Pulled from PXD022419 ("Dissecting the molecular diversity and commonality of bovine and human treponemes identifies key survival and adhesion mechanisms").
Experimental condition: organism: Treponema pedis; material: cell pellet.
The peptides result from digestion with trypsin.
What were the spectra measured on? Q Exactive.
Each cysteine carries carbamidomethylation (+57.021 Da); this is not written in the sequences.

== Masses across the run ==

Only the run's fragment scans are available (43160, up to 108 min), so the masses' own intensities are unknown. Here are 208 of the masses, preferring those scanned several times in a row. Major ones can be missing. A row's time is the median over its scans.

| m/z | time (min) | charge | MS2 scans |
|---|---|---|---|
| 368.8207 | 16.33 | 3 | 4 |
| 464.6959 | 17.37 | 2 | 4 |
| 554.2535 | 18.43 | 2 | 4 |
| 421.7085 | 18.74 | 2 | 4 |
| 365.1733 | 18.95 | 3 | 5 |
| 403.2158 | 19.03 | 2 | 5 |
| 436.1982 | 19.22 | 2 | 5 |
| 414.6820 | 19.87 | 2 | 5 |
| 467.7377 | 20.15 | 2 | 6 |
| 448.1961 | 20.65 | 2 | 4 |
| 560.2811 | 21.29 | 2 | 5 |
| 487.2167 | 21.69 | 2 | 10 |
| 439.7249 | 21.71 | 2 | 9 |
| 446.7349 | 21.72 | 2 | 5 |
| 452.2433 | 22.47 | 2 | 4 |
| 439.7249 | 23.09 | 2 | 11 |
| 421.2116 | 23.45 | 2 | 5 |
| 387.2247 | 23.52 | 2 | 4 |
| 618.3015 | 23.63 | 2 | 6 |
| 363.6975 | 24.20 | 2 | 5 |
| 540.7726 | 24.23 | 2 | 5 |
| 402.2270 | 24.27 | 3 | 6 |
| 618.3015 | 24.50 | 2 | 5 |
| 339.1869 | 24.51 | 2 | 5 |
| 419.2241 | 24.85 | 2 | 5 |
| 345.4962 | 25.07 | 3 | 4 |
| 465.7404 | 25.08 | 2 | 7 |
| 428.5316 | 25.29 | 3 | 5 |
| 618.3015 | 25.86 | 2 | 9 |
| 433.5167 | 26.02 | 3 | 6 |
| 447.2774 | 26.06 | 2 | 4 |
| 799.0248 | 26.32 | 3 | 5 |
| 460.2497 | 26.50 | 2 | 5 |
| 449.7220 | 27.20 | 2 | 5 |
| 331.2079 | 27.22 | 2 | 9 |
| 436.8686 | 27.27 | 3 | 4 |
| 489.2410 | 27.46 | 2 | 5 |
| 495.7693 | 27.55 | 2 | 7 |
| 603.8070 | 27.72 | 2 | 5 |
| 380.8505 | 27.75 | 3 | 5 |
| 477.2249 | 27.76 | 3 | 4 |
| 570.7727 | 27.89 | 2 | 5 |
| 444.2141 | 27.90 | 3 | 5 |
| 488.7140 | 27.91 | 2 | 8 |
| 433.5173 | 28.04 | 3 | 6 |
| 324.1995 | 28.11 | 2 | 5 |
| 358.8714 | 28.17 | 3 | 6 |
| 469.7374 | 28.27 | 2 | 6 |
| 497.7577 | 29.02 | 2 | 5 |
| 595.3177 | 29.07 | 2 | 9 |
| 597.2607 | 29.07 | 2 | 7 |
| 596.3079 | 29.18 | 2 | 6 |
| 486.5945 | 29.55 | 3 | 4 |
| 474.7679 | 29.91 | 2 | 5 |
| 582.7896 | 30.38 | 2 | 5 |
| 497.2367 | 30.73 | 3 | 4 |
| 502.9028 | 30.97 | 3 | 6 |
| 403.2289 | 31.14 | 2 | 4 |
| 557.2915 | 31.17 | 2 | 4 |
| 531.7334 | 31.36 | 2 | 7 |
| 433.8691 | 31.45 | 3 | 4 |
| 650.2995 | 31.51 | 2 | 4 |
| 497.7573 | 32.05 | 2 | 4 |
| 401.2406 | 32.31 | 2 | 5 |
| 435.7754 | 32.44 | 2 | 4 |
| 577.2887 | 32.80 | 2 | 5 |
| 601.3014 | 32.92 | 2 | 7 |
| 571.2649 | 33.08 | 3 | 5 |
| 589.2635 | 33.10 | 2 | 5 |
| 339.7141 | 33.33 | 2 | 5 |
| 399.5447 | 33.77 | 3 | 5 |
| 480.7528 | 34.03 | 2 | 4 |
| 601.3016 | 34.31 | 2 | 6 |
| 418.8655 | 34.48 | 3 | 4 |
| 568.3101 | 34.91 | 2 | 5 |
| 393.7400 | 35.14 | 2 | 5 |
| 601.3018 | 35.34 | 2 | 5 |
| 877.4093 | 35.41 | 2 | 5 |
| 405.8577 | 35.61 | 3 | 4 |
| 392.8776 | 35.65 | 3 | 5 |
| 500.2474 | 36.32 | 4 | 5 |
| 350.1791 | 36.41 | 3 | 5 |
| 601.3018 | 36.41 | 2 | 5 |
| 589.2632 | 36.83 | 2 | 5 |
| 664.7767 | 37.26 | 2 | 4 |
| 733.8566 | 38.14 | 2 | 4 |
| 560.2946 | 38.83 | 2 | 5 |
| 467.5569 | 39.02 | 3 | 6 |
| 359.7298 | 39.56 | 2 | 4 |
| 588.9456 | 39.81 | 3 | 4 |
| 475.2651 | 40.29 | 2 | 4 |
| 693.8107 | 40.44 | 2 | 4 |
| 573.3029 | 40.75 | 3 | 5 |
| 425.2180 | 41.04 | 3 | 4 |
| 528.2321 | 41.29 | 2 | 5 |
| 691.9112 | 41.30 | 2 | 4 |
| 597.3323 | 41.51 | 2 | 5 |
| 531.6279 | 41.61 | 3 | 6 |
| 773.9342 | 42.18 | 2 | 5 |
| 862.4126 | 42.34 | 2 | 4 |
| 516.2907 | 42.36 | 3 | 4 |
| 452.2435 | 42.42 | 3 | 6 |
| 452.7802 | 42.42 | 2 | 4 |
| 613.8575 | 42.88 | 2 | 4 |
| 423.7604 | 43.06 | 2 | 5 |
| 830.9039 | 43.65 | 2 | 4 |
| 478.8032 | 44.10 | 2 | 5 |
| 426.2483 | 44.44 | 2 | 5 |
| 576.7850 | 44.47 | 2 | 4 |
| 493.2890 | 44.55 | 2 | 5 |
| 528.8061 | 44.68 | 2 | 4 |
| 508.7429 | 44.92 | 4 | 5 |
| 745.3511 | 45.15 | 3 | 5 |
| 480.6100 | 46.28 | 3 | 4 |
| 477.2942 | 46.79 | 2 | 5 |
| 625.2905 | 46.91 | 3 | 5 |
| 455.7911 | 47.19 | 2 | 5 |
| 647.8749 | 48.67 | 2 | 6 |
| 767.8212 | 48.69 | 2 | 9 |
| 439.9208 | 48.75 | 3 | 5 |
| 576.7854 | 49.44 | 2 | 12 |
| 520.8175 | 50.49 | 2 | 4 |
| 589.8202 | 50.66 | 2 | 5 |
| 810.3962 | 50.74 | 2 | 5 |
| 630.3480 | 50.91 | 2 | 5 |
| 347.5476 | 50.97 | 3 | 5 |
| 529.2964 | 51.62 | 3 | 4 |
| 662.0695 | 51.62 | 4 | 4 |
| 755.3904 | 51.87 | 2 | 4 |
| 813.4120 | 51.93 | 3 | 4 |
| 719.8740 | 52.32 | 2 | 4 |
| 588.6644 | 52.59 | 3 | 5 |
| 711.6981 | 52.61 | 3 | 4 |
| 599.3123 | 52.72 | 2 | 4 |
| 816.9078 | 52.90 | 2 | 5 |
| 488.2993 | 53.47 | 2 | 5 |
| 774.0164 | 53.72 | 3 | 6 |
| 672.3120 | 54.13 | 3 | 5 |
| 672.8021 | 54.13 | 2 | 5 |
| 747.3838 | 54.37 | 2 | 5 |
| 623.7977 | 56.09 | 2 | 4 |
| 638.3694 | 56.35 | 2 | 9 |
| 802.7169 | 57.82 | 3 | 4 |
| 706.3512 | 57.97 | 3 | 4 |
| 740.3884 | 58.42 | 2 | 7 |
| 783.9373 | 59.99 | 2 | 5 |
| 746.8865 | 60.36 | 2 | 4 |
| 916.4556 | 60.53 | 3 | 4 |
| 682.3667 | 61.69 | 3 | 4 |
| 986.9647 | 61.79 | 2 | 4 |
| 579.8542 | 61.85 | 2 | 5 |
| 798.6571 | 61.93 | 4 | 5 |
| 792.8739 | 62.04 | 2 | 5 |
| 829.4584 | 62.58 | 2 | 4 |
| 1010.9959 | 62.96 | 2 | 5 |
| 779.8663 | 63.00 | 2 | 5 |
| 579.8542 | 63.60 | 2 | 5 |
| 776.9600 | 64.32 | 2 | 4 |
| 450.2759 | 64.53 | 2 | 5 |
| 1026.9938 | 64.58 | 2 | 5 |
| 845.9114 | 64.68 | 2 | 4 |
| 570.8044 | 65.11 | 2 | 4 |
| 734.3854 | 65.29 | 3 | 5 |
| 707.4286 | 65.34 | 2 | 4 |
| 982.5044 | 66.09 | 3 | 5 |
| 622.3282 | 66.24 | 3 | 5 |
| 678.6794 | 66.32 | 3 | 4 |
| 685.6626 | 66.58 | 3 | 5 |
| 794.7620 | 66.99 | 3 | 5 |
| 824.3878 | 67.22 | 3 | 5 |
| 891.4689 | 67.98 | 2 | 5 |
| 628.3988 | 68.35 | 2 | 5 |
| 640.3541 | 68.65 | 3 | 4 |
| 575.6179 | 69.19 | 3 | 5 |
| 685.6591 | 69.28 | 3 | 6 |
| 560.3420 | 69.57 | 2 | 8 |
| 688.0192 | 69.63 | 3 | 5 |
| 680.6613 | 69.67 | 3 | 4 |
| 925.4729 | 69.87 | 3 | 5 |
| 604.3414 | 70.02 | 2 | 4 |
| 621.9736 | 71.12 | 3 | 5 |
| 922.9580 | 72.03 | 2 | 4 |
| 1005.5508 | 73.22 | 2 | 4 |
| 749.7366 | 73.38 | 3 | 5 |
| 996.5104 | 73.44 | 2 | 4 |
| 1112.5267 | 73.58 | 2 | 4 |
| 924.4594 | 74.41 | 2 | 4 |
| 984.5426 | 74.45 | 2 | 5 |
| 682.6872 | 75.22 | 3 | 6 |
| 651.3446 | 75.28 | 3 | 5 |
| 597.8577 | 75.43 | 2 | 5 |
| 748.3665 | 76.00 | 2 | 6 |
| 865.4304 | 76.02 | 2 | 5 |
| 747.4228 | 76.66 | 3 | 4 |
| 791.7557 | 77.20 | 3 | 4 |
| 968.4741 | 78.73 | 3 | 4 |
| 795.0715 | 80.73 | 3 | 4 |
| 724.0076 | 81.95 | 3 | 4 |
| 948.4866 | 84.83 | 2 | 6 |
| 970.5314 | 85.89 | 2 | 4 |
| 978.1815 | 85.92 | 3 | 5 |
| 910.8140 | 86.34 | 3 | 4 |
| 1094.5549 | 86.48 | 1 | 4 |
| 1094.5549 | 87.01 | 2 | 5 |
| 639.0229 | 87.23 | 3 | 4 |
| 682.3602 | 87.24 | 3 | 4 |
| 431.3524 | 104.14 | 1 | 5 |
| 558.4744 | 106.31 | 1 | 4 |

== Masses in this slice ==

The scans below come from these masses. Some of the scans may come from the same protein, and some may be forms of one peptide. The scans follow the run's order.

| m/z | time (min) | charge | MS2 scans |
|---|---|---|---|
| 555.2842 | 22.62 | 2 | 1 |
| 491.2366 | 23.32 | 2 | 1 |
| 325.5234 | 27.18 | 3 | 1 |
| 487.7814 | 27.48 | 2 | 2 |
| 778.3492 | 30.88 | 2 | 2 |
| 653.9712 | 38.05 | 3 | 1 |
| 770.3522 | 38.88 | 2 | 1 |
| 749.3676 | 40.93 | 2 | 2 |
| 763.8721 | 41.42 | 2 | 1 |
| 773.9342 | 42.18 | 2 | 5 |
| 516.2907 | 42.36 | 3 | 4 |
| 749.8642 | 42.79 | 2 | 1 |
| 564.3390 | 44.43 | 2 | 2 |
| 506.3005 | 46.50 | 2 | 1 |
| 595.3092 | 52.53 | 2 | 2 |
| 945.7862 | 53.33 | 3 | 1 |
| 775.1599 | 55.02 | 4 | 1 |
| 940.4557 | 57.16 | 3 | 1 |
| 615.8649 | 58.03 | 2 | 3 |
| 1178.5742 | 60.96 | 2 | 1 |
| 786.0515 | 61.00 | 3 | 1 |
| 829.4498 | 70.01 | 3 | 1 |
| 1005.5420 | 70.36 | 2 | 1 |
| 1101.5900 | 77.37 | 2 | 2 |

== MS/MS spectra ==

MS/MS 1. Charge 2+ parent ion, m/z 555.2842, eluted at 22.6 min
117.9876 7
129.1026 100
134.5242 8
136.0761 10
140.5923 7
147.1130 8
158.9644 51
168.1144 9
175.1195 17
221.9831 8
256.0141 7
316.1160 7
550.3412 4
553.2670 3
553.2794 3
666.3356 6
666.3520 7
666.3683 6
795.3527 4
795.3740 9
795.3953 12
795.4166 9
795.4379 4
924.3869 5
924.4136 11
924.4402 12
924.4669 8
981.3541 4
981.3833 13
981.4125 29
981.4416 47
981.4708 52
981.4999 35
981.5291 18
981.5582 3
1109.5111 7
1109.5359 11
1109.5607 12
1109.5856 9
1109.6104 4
Top candidate: KGEELYNTR (high)
From: Elongation factor G (fusA-2, S6A423, Treponema pedis)
Peak assignments: {"136.0761": "Y immonium", "168.1144": "b2-H2O", "175.1195": "y1", "553.2670": "y4", "666.3520": "y5", "795.3953": "y6", "924.4402": "y7", "981.4708": "y8", "1109.5607": "parent"}

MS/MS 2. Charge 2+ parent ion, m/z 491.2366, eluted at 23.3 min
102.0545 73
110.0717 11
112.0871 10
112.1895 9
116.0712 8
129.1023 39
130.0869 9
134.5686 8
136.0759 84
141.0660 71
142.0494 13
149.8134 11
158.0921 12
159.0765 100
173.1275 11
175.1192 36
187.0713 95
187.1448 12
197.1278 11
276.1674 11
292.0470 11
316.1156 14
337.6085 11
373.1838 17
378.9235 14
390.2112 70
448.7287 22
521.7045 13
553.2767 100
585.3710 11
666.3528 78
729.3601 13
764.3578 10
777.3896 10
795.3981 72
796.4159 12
Relative to scan 1, this peptide measures about 128.10 Da lighter. Recurring here: that scan's y1, y4, y5 and y6.
Top candidate: GEELYNTR (high)
From: Elongation factor G (fusA-2, S6A423, Treponema pedis)
Peak assignments: {"102.0545": "E immonium", "112.0871": "R-NH3 immonium", "136.0759": "Y immonium", "158.0921": "y1-NH3", "159.0765": "a2", "175.1192": "y1", "187.0713": "b2", "276.1674": "y2", "316.1156": "b3", "373.1838": "y3-NH3", "390.2112": "y3", "553.2767": "y4", "666.3528": "y5", "777.3896": "y6-H2O", "795.3981": "y6"}

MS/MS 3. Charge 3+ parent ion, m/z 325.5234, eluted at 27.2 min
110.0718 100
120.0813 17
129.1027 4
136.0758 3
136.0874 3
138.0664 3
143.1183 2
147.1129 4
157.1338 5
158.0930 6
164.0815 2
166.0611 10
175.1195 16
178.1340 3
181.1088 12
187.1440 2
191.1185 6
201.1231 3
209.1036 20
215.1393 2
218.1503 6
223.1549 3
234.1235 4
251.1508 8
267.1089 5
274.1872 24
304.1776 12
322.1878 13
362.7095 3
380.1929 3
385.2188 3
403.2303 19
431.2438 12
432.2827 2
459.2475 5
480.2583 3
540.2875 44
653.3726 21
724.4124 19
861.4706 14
Top candidate: IHALHEVR (medium) / IHAIHEVR (very low)
From: Elongation factor G (fusA-2, S6A423, Treponema pedis)
Peak assignments, taking the likeliest candidate: {"110.0718": "H immonium", "158.0930": "y1-NH3", "175.1195": "y1", "181.1088": "HA-CO internal", "209.1036": "HA internal", "223.1549": "a2", "251.1508": "b2", "267.1089": "HE internal", "274.1872": "y2", "304.1776": "b3-H2O", "322.1878": "b3", "362.7095": "y6(2+)", "380.1929": "LHE internal", "385.2188": "y3-H2O", "403.2303": "y3", "431.2438": "y7(2+)", "459.2475": "HALH internal", "540.2875": "y4", "653.3726": "y5", "724.4124": "y6", "861.4706": "y7"}

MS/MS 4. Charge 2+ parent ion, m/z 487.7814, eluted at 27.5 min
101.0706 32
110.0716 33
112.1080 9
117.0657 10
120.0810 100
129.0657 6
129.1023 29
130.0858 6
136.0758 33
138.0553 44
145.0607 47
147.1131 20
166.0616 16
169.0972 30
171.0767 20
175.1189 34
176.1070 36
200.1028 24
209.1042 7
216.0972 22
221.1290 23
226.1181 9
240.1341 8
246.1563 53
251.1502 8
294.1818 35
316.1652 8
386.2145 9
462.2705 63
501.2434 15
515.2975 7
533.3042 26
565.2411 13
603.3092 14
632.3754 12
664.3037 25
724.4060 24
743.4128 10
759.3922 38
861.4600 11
Top candidate: IHALHEVR (low) / IHAIHEVR (very low)
From: Elongation factor G (fusA-2, S6A423, Treponema pedis)
Peak assignments, taking the likeliest candidate: {"110.0716": "H immonium", "175.1189": "y1", "251.1502": "b2", "724.4060": "y6", "861.4600": "y7"}

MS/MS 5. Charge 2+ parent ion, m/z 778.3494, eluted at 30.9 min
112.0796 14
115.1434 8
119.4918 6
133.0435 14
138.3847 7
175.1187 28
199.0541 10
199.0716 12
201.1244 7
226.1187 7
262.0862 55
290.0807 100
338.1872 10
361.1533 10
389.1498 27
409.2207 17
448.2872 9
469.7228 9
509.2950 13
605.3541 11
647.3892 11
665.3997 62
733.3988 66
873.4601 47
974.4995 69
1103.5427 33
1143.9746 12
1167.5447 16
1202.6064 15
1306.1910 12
Top candidate: CEVETGM[Oxidation]PQVAYR (high)
From: Elongation factor G (fusA-2, S6A423, Treponema pedis)
Peak assignments: {"133.0435": "a1", "175.1187": "y1", "226.1187": "PQ internal", "262.0862": "a2", "290.0807": "b2", "338.1872": "y2", "361.1533": "a3", "389.1498": "b3", "409.2207": "y3", "733.3988": "y6", "873.4601": "y8-CH4SO", "974.4995": "y9-CH4SO", "1103.5427": "y10-CH4SO", "1167.5447": "y10"}

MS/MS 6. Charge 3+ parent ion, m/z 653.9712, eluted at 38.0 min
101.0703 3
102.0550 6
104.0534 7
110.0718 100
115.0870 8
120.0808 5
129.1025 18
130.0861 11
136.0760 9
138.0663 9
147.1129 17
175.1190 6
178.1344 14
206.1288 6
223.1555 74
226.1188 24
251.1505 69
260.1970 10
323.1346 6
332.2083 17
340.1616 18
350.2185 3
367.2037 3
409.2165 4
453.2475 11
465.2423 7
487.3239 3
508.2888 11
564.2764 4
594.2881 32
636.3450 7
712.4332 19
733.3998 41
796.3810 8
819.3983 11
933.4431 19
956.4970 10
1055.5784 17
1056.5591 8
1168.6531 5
Relative to scan 5, the neutral mass is about 404.21 Da heavier. Recurring here: that scan's y1, y3 and y6.
Top candidate: EYKCEVETGMPQVAYR (fairly high)
From: Elongation factor G (fusA-2, S6A423, Treponema pedis)
Peak assignments: {"101.0703": "Q immonium", "102.0550": "a1", "104.0534": "M immonium", "136.0760": "Y immonium", "175.1190": "y1", "367.2037": "y6(2+)", "409.2165": "y3", "508.2888": "y4", "636.3450": "y5", "733.3998": "y6"}
Looks chimeric with: HLVDEPQNLIK (2+, m/z 653.36): y1 147.1129, b2 251.1505, y2 260.1970, b3 350.2185, b4 465.2423, y4 487.3239, b5 594.2881, y6 712.4332, b7 819.3983, b8 933.4431, y9 1055.5784, y10 1168.6531

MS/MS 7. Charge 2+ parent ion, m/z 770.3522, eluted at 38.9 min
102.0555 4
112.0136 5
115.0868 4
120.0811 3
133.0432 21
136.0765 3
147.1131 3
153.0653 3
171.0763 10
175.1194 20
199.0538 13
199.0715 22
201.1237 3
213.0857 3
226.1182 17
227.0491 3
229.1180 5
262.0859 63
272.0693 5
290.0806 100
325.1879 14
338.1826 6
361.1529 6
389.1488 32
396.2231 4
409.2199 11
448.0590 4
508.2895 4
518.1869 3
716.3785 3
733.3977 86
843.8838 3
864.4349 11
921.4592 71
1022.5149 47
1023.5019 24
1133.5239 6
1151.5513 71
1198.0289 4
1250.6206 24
Compared with scan 5, this peptide measures about 15.99 Da lighter. Shared peaks include that scan's b2, b3, y1, y2, y3 and y6. Moved by the same mass: scan 5's y10 to 1151.5513.
Top candidate: CEVETGMPQVAYR (high)
From: Elongation factor G (fusA-2, S6A423, Treponema pedis)
Peak assignments: {"102.0555": "E immonium", "133.0432": "a1", "136.0765": "Y immonium", "175.1194": "y1", "201.1237": "EV-CO internal", "226.1182": "PQ internal", "229.1180": "EV internal", "262.0859": "a2", "272.0693": "b2-H2O", "290.0806": "b2", "325.1879": "PQV internal", "338.1826": "y2", "361.1529": "a3", "389.1488": "b3", "396.2231": "PQVA internal", "409.2199": "y3", "508.2895": "y4", "518.1869": "b4", "716.3785": "y6-NH3", "733.3977": "y6", "864.4349": "y7", "921.4592": "y8", "1022.5149": "y9", "1151.5513": "y10", "1250.6206": "y11"}

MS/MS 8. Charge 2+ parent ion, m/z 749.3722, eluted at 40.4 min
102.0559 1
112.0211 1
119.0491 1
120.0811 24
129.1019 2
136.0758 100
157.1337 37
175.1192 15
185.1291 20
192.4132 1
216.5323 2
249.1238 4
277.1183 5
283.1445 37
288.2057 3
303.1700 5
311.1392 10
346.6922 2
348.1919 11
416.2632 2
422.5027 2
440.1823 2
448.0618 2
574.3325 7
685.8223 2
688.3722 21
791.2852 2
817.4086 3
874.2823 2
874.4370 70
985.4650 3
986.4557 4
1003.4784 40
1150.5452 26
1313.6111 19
Top candidate: AIYFEGENGTQIR (high)
From: Elongation factor G (fusA-2, S6A423, Treponema pedis)
Peak assignments: {"102.0559": "E immonium", "120.0811": "F immonium", "136.0758": "Y immonium", "157.1337": "a2", "175.1192": "y1", "185.1291": "b2", "249.1238": "FE-CO internal", "277.1183": "FE internal", "283.1445": "YF-CO internal", "288.2057": "y2", "311.1392": "YF internal", "348.1919": "b3", "416.2632": "y3", "440.1823": "YFE internal", "574.3325": "y5", "688.3722": "y6", "817.4086": "y7", "874.4370": "y8", "985.4650": "y9-H2O", "986.4557": "y9-NH3", "1003.4784": "y9", "1150.5452": "y10", "1313.6111": "y11"}

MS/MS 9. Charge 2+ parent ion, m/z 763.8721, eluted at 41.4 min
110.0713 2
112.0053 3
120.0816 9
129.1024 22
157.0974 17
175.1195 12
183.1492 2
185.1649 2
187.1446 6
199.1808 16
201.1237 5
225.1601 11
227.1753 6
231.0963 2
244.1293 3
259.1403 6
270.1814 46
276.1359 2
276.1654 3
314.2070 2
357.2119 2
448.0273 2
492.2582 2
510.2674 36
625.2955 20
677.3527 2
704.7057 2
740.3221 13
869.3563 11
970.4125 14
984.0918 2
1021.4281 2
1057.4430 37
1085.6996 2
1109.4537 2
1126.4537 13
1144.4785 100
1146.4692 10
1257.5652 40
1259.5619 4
Top candidate: GVIISSTEDDSFTR (high)
From: Elongation factor G (fusA-2, S6A423, Treponema pedis)
Peak assignments: {"120.0816": "F immonium", "129.1024": "a2", "157.0974": "b2", "175.1195": "y1", "199.1808": "II-CO internal", "201.1237": "IS internal", "227.1753": "II internal", "231.0963": "TE internal", "259.1403": "y2-NH3", "270.1814": "b3", "276.1654": "y2", "314.2070": "IIS internal", "492.2582": "y4-H2O", "510.2674": "y4", "625.2955": "y5", "740.3221": "y6", "970.4125": "y8", "1057.4430": "y9", "1144.4785": "y10", "1257.5652": "y11"}

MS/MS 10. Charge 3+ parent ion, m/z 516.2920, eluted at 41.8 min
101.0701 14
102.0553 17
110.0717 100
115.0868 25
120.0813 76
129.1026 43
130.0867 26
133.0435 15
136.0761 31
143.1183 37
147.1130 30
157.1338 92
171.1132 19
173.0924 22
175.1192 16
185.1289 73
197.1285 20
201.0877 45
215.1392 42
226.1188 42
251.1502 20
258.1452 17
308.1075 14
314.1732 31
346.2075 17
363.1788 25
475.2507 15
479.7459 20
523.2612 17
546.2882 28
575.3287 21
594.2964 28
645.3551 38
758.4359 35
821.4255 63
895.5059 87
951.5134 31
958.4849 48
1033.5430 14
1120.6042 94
Top candidate: LAEIPQHLVAEAQK (high)
From: Elongation factor G (fusA-2, S6A423, Treponema pedis)
Peak assignments: {"101.0701": "Q immonium", "102.0553": "E immonium", "110.0717": "H immonium", "129.1026": "y1-H2O", "130.0867": "y1-NH3", "143.1183": "VA-CO internal", "147.1130": "y1", "157.1338": "a2", "171.1132": "VA internal", "173.0924": "AE-CO internal", "185.1289": "b2", "201.0877": "AE internal", "226.1188": "PQ internal", "251.1502": "HL internal", "258.1452": "y2-NH3", "314.1732": "b3", "346.2075": "y3", "363.1788": "PQH internal", "475.2507": "y4", "546.2882": "y5", "575.3287": "PQHLV internal", "645.3551": "y6", "758.4359": "y7", "895.5059": "y8", "1120.6042": "y10"}

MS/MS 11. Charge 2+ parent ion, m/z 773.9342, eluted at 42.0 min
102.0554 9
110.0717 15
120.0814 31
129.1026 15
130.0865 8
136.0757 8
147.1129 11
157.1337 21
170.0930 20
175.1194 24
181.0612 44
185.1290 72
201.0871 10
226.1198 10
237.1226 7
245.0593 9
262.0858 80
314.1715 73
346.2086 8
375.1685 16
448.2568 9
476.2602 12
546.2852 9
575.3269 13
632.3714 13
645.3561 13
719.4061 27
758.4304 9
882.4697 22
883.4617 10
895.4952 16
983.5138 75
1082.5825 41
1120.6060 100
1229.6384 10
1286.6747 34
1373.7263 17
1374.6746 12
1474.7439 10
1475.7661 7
The same neutral mass as scan 10, at another charge and at about the same time. The peaks in common include scan 10's b3, y1, y3, y5, y6, y7, y8 and y10.
Top candidate: LAEIPQHLVAEAQK (high)
From: Elongation factor G (fusA-2, S6A423, Treponema pedis)
Peak assignments: {"102.0554": "E immonium", "110.0717": "H immonium", "129.1026": "y1-H2O", "130.0865": "y1-NH3", "147.1129": "y1", "157.1337": "a2", "185.1290": "b2", "314.1715": "b3", "346.2086": "y3", "448.2568": "y8(2+)", "476.2602": "IPQH internal", "546.2852": "y5", "575.3269": "PQHLV internal", "645.3561": "y6", "758.4304": "y7", "895.4952": "y8", "1120.6060": "y10"}
Looks chimeric with: NM[Oxidation]IAATNDTSGFVTYSSELKR (3+, m/z 774.38): y1 175.1194, b2 262.0858, b3 375.1685, y5 632.3714, y6 719.4061, y7 882.4697, y8 983.5138, y9 1082.5825, y11 1286.6747, y13 1474.7439

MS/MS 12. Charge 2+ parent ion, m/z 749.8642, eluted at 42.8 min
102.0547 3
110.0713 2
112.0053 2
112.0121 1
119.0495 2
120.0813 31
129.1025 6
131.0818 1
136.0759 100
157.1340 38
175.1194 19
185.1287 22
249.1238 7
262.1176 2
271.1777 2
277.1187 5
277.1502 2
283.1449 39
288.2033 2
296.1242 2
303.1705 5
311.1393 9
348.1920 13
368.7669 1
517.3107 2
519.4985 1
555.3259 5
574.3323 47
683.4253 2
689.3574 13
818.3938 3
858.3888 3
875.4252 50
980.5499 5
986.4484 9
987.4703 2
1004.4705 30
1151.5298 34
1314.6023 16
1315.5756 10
Compared with scan 8, this peptide measures about 0.98 Da heavier. The peaks in common include scan 8's b2, b3, y1, y2 and y5. Shifted by that mass: scan 8's y6 to 689.3574, y7 to 818.3938, y8 to 875.4252, y9 to 1004.4705, y10 to 1151.5298.
Top candidate: AIYFEGEN[Deamidated]GTQIR (high)
From: Elongation factor G (fusA-2, S6A423, Treponema pedis)
Peak assignments: {"102.0547": "E immonium", "120.0813": "F immonium", "136.0759": "Y immonium", "157.1340": "a2", "175.1194": "y1", "185.1287": "b2", "249.1238": "FE-CO internal", "271.1777": "y2-NH3", "277.1187": "FE internal", "283.1449": "YF-CO internal", "288.2033": "y2", "311.1393": "YF internal", "348.1920": "b3", "517.3107": "y4", "574.3323": "y5", "689.3574": "y6", "818.3938": "y7", "858.3888": "y8-NH3", "875.4252": "y8", "986.4484": "y9-H2O", "1004.4705": "y9", "1151.5298": "y10", "1314.6023": "y11"}

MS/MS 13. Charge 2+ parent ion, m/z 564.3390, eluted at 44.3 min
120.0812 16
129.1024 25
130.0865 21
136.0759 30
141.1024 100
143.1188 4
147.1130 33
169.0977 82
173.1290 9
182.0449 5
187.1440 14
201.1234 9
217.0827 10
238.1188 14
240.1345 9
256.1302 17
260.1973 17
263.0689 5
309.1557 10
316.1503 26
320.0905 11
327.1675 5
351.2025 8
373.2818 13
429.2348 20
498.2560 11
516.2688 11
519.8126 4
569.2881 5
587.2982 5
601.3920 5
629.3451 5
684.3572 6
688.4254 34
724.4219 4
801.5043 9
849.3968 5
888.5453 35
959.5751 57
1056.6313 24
Top candidate: APASISEVLIK (high)
From: Elongation factor G (fusA-2, S6A423, Treponema pedis)
Peak assignments: {"129.1024": "y1-H2O", "130.0865": "y1-NH3", "141.1024": "a2", "147.1130": "y1", "169.0977": "b2", "173.1290": "SI-CO internal", "201.1234": "SI internal", "217.0827": "SE internal", "238.1188": "PAS-H2O internal", "240.1345": "b3", "256.1302": "PAS internal", "260.1973": "y2", "309.1557": "b4-H2O", "316.1503": "SEV internal", "327.1675": "b4", "373.2818": "y3", "429.2348": "ISEV internal", "519.8126": "y10-H2O(2+)", "601.3920": "y5", "688.4254": "y6", "801.5043": "y7", "888.5453": "y8", "959.5751": "y9", "1056.6313": "y10"}

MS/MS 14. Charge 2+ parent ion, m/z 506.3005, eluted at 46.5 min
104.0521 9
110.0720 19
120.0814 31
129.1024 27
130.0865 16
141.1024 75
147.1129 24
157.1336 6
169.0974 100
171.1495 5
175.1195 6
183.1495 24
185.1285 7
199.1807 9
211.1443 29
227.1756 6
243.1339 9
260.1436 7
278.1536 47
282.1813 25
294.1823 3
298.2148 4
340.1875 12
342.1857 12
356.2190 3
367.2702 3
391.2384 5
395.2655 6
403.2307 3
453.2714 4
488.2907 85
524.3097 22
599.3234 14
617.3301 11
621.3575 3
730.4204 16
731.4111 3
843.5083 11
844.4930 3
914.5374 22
Top candidate: PAILEPIMK (high)
From: Elongation factor G (fusA-2, S6A423, Treponema pedis)
Peak assignments: {"104.0521": "M immonium", "129.1024": "y1-H2O", "130.0865": "y1-NH3", "141.1024": "a2", "147.1129": "y1", "157.1336": "AI-CO internal", "169.0974": "b2", "183.1495": "PI-CO internal", "185.1285": "AI internal", "199.1807": "IL-CO internal", "211.1443": "PI internal", "227.1756": "IL internal", "243.1339": "LE internal", "260.1436": "y2-H2O", "278.1536": "y2", "282.1813": "b3", "298.2148": "AIL internal", "340.1875": "LEP internal", "342.1857": "PIM internal", "356.2190": "ILE internal", "367.2702": "a4", "391.2384": "y3", "395.2655": "b4", "453.2714": "ILEP internal", "488.2907": "y4", "524.3097": "b5", "599.3234": "y5-H2O", "617.3301": "y5", "621.3575": "b6", "730.4204": "y6", "843.5083": "y7", "914.5374": "y8"}

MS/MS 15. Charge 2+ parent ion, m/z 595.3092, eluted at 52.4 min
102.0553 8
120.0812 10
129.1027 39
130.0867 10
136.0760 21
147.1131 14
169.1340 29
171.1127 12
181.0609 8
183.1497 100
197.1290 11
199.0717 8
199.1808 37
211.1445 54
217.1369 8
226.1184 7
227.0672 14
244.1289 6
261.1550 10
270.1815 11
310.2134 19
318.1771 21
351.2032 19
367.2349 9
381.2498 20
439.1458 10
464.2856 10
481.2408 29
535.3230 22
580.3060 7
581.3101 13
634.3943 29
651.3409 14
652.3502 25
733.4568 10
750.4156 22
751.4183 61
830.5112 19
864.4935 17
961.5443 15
Top candidate: EDDPVVALGFK (high)
From: Elongation factor G (fusA-2, S6A423, Treponema pedis)
Peak assignments: {"102.0553": "a1", "120.0812": "F immonium", "129.1027": "y1-H2O", "130.0867": "y1-NH3", "147.1131": "y1", "227.0672": "b2-H2O", "270.1815": "VVA internal", "351.2032": "y3", "367.2349": "y7(2+)", "439.1458": "b4-H2O", "464.2856": "y4", "535.3230": "y5", "634.3943": "y6", "733.4568": "y7", "830.5112": "y8"}
Looks chimeric with: LLPIVAVYGNK (2+, m/z 593.87): y2 261.1550, y3 318.1771, y4 481.2408, y5 580.3060, y7 750.4156

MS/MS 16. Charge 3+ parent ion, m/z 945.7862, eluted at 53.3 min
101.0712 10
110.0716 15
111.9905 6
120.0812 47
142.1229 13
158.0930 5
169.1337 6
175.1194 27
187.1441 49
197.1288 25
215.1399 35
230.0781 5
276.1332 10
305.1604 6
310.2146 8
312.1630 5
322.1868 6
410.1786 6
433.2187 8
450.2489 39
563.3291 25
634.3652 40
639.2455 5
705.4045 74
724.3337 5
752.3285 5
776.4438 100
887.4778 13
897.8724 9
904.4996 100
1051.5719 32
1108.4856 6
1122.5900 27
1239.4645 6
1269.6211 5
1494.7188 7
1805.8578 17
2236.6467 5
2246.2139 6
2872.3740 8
Top candidate: ITINDGQSHPVDSSDM[Oxidation]AFQAAAIGAFR (fairly high)
From: Elongation factor G (fusA-2, S6A423, Treponema pedis)
Peak assignments: {"101.0712": "Q immonium", "110.0716": "H immonium", "120.0812": "F immonium", "158.0930": "y1-NH3", "175.1194": "y1", "187.1441": "a2", "197.1288": "b2-H2O", "215.1399": "b2", "230.0781": "ND internal", "276.1332": "FQ internal", "305.1604": "y2-NH3", "310.2146": "b3-H2O", "322.1868": "y2", "410.1786": "GQSH internal", "433.2187": "y4-NH3", "450.2489": "y4", "563.3291": "y5", "634.3652": "y6", "705.4045": "y7", "776.4438": "y8", "887.4778": "y9-NH3", "904.4996": "y9", "1051.5719": "y10", "1122.5900": "y11", "1269.6211": "y12"}

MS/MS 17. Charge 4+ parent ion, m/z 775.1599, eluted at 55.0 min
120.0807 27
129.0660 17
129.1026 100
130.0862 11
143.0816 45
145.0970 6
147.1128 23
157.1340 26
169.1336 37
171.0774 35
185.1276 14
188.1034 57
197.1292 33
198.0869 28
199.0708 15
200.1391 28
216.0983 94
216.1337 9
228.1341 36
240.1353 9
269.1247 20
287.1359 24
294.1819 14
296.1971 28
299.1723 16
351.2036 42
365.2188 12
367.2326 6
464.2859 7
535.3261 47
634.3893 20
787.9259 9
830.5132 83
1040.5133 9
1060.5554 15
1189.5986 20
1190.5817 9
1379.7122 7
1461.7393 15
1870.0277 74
Against scan 15, the neutral mass is about 1908.01 Da heavier. The peaks in common include scan 15's y1, y3, y4, y5, y6, y7(2+) and y8.
Top candidate: NTALNLDDNEKPVVLGSKEDDPVVALGFK (high)
From: Elongation factor G (fusA-2, S6A423, Treponema pedis)
Peak assignments: {"120.0807": "F immonium", "129.1026": "y1-H2O", "130.0862": "y1-NH3", "147.1128": "y1", "157.1340": "AL-CO internal", "169.1336": "PV-CO internal", "185.1276": "AL internal", "188.1034": "a2", "197.1292": "PV internal", "198.0869": "b2-H2O", "199.0708": "b2-NH3", "200.1391": "LN-CO internal", "216.0983": "b2", "216.1337": "SK internal", "228.1341": "LN internal", "269.1247": "b3-H2O", "287.1359": "b3", "294.1819": "y2", "296.1971": "PVV internal", "299.1723": "ALN internal", "351.2036": "y3", "367.2326": "y7(2+)", "464.2859": "y4", "535.3261": "y5", "634.3893": "y6", "787.9259": "y15(2+)", "830.5132": "y8", "1060.5554": "y10", "1189.5986": "y11", "1461.7393": "y14", "1870.0277": "y18"}

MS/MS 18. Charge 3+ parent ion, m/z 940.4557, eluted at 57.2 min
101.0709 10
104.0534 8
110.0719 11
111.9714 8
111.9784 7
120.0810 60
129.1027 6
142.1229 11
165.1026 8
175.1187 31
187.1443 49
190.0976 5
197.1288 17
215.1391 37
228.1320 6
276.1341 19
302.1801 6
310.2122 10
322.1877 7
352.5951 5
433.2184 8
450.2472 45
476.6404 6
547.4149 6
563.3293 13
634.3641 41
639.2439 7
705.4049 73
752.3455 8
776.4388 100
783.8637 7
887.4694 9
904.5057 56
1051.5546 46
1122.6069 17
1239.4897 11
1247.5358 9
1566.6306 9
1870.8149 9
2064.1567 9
Against scan 16, the neutral mass is about 15.99 Da lighter. Recurring here: scan 16's y2, y4, y5, y6, y7, y8, y9 and y11.
Top candidate: ITINDGQSHPVDSSDMAFQAAAIGAFR (fairly high)
From: Elongation factor G (fusA-2, S6A423, Treponema pedis)
Peak assignments: {"101.0709": "Q immonium", "104.0534": "M immonium", "110.0719": "H immonium", "120.0810": "F immonium", "175.1187": "y1", "187.1443": "a2", "197.1288": "b2-H2O", "215.1391": "b2", "276.1341": "FQ internal", "310.2122": "b3-H2O", "322.1877": "y2", "433.2184": "y4-NH3", "450.2472": "y4", "563.3293": "y5", "634.3641": "y6", "705.4049": "y7", "776.4388": "y8", "783.8637": "b15(2+)", "887.4694": "y9-NH3", "904.5057": "y9", "1122.6069": "y11"}

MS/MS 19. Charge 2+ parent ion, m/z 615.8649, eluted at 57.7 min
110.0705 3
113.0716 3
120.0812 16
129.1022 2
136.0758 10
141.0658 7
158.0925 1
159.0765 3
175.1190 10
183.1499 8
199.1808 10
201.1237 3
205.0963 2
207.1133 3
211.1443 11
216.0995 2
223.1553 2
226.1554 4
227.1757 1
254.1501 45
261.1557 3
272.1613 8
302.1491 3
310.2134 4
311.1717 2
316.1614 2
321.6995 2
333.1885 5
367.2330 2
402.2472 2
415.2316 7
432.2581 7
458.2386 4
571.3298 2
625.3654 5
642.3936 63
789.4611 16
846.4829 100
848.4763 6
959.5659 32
Top candidate: GTLIGFPIVGTR (high)
From: Elongation factor G (fusA-2, S6A423, Treponema pedis)
Peak assignments: {"120.0812": "F immonium", "141.0658": "b2-H2O", "158.0925": "y1-NH3", "159.0765": "b2", "175.1190": "y1", "183.1499": "PI-CO internal", "199.1808": "LI-CO internal", "205.0963": "GF internal", "211.1443": "PI internal", "227.1757": "LI internal", "254.1501": "b3-H2O", "272.1613": "b3", "302.1491": "GFP internal", "310.2134": "PIV internal", "316.1614": "y3-NH3", "321.6995": "y6(2+)", "333.1885": "y3", "367.2330": "b4-H2O", "415.2316": "y4-NH3", "432.2581": "y4", "571.3298": "b6-H2O", "625.3654": "y6-NH3", "642.3936": "y6", "789.4611": "y7", "846.4829": "y8", "959.5659": "y9"}

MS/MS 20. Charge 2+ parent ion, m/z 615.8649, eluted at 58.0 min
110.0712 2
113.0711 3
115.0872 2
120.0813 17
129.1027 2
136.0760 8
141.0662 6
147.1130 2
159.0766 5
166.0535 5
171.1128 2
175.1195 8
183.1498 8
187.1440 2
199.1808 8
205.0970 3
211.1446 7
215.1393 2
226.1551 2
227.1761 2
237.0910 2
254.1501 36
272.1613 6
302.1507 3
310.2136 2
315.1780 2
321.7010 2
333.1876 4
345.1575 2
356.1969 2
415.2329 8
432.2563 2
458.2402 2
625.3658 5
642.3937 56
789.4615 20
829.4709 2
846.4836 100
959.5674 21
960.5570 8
The same precursor as scan 19 and at about the same time. Shared peaks include scan 19's y1, y3, y4, y6, y6(2+), y7, y8 and y9.
Top candidate: GTLIGFPIVGTR (high)
From: Elongation factor G (fusA-2, S6A423, Treponema pedis)
Peak assignments: {"120.0813": "F immonium", "141.0662": "b2-H2O", "159.0766": "b2", "171.1128": "IG internal", "175.1195": "y1", "183.1498": "PI-CO internal", "187.1440": "TL-CO internal", "199.1808": "LI-CO internal", "205.0970": "GF internal", "211.1446": "PI internal", "215.1393": "TL internal", "227.1761": "LI internal", "254.1501": "b3-H2O", "272.1613": "b3", "302.1507": "GFP internal", "310.2136": "PIV internal", "315.1780": "y3-H2O", "321.7010": "y6(2+)", "333.1876": "y3", "415.2329": "y4-NH3", "432.2563": "y4", "625.3658": "y6-NH3", "642.3937": "y6", "789.4615": "y7", "846.4836": "y8", "959.5674": "y9"}

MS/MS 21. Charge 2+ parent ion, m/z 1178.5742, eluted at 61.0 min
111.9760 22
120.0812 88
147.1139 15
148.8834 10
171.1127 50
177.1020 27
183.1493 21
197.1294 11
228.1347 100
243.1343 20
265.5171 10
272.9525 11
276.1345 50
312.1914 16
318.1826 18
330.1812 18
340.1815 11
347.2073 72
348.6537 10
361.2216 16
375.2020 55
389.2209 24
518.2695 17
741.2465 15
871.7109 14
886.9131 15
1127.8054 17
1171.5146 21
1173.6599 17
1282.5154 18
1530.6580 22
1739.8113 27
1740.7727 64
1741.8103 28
Top candidate: VAGFIEPITEQDYEFDNQIK (fairly high)
From: Elongation factor G (fusA-2, S6A423, Treponema pedis)
Peak assignments: {"120.0812": "F immonium", "147.1139": "y1", "171.1127": "b2", "228.1347": "b3", "276.1345": "AGF internal", "312.1914": "PIT internal", "318.1826": "GFI internal", "347.2073": "a4", "375.2020": "b4", "389.2209": "AGFI internal", "1171.5146": "y9", "1739.8113": "b15"}

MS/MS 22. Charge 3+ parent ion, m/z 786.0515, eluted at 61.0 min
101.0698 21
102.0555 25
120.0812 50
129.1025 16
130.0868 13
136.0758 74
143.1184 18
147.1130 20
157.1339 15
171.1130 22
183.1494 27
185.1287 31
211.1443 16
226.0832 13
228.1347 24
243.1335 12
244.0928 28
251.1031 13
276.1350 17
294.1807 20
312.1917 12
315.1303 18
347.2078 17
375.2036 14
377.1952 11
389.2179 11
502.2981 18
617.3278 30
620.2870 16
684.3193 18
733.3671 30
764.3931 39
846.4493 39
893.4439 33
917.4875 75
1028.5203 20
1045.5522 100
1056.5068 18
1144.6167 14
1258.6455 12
The same neutral mass as scan 21, at another charge and at about the same time. Shared peaks include scan 21's b2, b3, b4 and y1.
Top candidate: VAGFIEPITEQDYEFDNQIK (fairly high)
From: Elongation factor G (fusA-2, S6A423, Treponema pedis)
Peak assignments: {"101.0698": "Q immonium", "102.0555": "E immonium", "120.0812": "F immonium", "129.1025": "y1-H2O", "130.0868": "y1-NH3", "136.0758": "Y immonium", "143.1184": "a2", "147.1130": "y1", "171.1130": "b2", "228.1347": "b3", "276.1350": "AGF internal", "294.1807": "PIT-H2O internal", "312.1917": "PIT internal", "347.2078": "a4", "375.2036": "b4", "389.2179": "AGFI internal", "502.2981": "y4", "617.3278": "b6", "684.3193": "PITEQD internal", "764.3931": "y6", "893.4439": "y7", "1056.5068": "y8"}

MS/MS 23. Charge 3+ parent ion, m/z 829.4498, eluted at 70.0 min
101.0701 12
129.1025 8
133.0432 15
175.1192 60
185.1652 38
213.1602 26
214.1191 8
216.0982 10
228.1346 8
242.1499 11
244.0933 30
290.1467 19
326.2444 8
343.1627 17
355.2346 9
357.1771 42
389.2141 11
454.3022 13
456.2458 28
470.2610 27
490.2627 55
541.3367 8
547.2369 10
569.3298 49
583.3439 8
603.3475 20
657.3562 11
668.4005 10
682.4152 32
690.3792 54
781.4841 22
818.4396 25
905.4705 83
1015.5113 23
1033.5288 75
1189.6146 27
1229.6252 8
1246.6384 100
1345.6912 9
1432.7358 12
Top candidate: VLDGAILVLCSVGGVQSQSITVDR (high)
From: Elongation factor G (fusA-2, S6A423, Treponema pedis)
Peak assignments: {"101.0701": "Q immonium", "133.0432": "C(cam) immonium", "175.1192": "y1", "185.1652": "a2", "213.1602": "b2", "214.1191": "VGG internal", "216.0982": "QS internal", "228.1346": "VQ internal", "242.1499": "GAI internal", "244.0933": "DGA internal", "290.1467": "y2", "326.2444": "ILV internal", "355.2346": "GAIL internal", "357.1771": "LDGA internal", "389.2141": "y3", "456.2458": "b5", "490.2627": "y4", "541.3367": "a6", "569.3298": "b6", "603.3475": "y5", "682.4152": "b7", "690.3792": "y6", "781.4841": "b8", "818.4396": "y7", "905.4705": "y8", "1015.5113": "y9-H2O", "1033.5288": "y9", "1189.6146": "y11", "1229.6252": "y12-NH3", "1246.6384": "y12", "1432.7358": "y14"}

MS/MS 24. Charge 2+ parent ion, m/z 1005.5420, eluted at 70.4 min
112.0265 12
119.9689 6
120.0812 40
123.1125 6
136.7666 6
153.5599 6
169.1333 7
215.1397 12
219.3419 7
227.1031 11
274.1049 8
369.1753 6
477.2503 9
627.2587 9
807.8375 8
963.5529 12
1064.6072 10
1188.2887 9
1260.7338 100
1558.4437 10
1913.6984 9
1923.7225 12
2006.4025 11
Top candidate: no confident match

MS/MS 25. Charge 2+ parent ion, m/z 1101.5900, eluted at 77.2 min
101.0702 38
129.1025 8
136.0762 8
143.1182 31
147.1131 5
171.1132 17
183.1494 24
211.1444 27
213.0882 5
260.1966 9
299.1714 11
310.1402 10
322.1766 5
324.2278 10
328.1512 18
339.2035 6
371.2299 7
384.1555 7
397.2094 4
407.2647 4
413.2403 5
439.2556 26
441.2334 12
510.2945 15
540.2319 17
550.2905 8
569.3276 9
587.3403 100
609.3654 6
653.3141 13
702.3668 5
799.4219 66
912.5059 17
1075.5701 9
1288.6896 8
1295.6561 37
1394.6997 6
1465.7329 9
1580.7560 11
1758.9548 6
Top candidate: GIQPLLDAVGYYLPDPTEIK (high)
From: Elongation factor G (fusA-2, S6A423, Treponema pedis)
Peak assignments: {"101.0702": "Q immonium", "129.1025": "y1-H2O", "136.0762": "Y immonium", "143.1182": "a2", "147.1131": "y1", "171.1132": "b2", "183.1494": "PL-CO internal", "211.1444": "PL internal", "213.0882": "PD internal", "260.1966": "y2", "299.1714": "b3", "310.1402": "PDP internal", "324.2278": "PLL internal", "328.1512": "PTE internal", "339.2035": "IQP internal", "371.2299": "y3-H2O", "384.1555": "GYY internal", "413.2403": "LLDA internal", "439.2556": "PLLD internal", "441.2334": "PTEI internal", "510.2945": "PLLDA internal", "540.2319": "PDPTE internal", "569.3276": "y5-H2O", "587.3403": "y5", "609.3654": "PLLDAV internal", "653.3141": "PDPTEI internal", "702.3668": "y6", "799.4219": "y7", "912.5059": "y8", "1075.5701": "y9", "1295.6561": "y11"}

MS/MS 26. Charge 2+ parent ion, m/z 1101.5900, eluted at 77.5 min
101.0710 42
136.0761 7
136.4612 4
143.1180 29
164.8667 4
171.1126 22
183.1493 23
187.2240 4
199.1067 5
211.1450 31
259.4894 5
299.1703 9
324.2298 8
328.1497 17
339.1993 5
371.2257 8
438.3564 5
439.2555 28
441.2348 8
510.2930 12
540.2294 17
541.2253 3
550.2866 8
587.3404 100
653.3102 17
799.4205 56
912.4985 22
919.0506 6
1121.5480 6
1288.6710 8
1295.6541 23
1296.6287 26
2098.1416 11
Same precursor as scan 25 and at about the same time. Recurring here: that scan's b2, b3, y5, y7, y8 and y11.
Top candidate: GIQPLLDAVGYYLPDPTEIK (fairly high)
From: Elongation factor G (fusA-2, S6A423, Treponema pedis)
Peak assignments: {"101.0710": "Q immonium", "136.0761": "Y immonium", "143.1180": "a2", "171.1126": "b2", "183.1493": "PL-CO internal", "199.1067": "PT internal", "211.1450": "PL internal", "299.1703": "b3", "324.2298": "PLL internal", "328.1497": "PTE internal", "371.2257": "y3-H2O", "439.2555": "PLLD internal", "441.2348": "PTEI internal", "510.2930": "PLLDA internal", "540.2294": "PDPTE internal", "587.3404": "y5", "653.3102": "PDPTEI internal", "799.4205": "y7", "912.4985": "y8", "1295.6541": "y11"}

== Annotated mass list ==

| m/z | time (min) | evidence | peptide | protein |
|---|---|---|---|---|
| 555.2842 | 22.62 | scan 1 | KGEELYNTR | fusA-2 |
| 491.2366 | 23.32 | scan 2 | GEELYNTR | fusA-2 |
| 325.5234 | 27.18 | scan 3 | IHALHEVR (I or L uncertain) | fusA-2 |
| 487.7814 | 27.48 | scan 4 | IHALHEVR (I or L uncertain) | fusA-2 |
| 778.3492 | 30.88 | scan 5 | CEVETGM[Oxidation]PQVAYR | fusA-2 |
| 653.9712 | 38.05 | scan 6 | EYKCEVETGMPQVAYR | fusA-2 |
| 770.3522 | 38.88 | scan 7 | CEVETGMPQVAYR | fusA-2 |
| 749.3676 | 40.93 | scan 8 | AIYFEGENGTQIR | fusA-2 |
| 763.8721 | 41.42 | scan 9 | GVIISSTEDDSFTR | fusA-2 |
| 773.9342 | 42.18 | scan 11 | LAEIPQHLVAEAQK | fusA-2 |
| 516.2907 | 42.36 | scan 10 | LAEIPQHLVAEAQK | fusA-2 |
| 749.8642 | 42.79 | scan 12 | AIYFEGEN[Deamidated]GTQIR | fusA-2 |
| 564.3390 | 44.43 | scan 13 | APASISEVLIK | fusA-2 |
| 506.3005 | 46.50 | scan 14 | PAILEPIMK | fusA-2 |
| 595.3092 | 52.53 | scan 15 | EDDPVVALGFK | fusA-2 |
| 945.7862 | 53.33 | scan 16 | ITINDGQSHPVDSSDM[Oxidation]AFQAAAIGAFR | fusA-2 |
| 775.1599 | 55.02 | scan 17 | NTALNLDDNEKPVVLGSKEDDPVVALGFK | fusA-2 |
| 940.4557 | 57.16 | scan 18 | ITINDGQSHPVDSSDMAFQAAAIGAFR | fusA-2 |
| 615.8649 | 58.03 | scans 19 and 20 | GTLIGFPIVGTR | fusA-2 |
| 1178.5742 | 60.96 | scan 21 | VAGFIEPITEQDYEFDNQIK | fusA-2 |
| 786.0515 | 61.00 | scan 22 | VAGFIEPITEQDYEFDNQIK | fusA-2 |
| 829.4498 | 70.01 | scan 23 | VLDGAILVLCSVGGVQSQSITVDR | fusA-2 |
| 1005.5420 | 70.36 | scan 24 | unknown | - |
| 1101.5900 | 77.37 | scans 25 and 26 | GIQPLLDAVGYYLPDPTEIK | fusA-2 |

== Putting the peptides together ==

- Scans 1, 2, 3, 4, 5, 6, 7, 8, 9, 10, 11, 12, 13, 14, 15, 16, 17, 18, 19, 20, 21, 22, 23, 25 and 26: 17 peptides of Elongation factor G (fusA-2, S6A423, Treponema pedis). These scans cover residues 35-42, 99-122, 184-210, 266-314, 335-343, 465-480, 506-525, 548-586, 594-602, 624-637 and 674-684 of its 695 residues.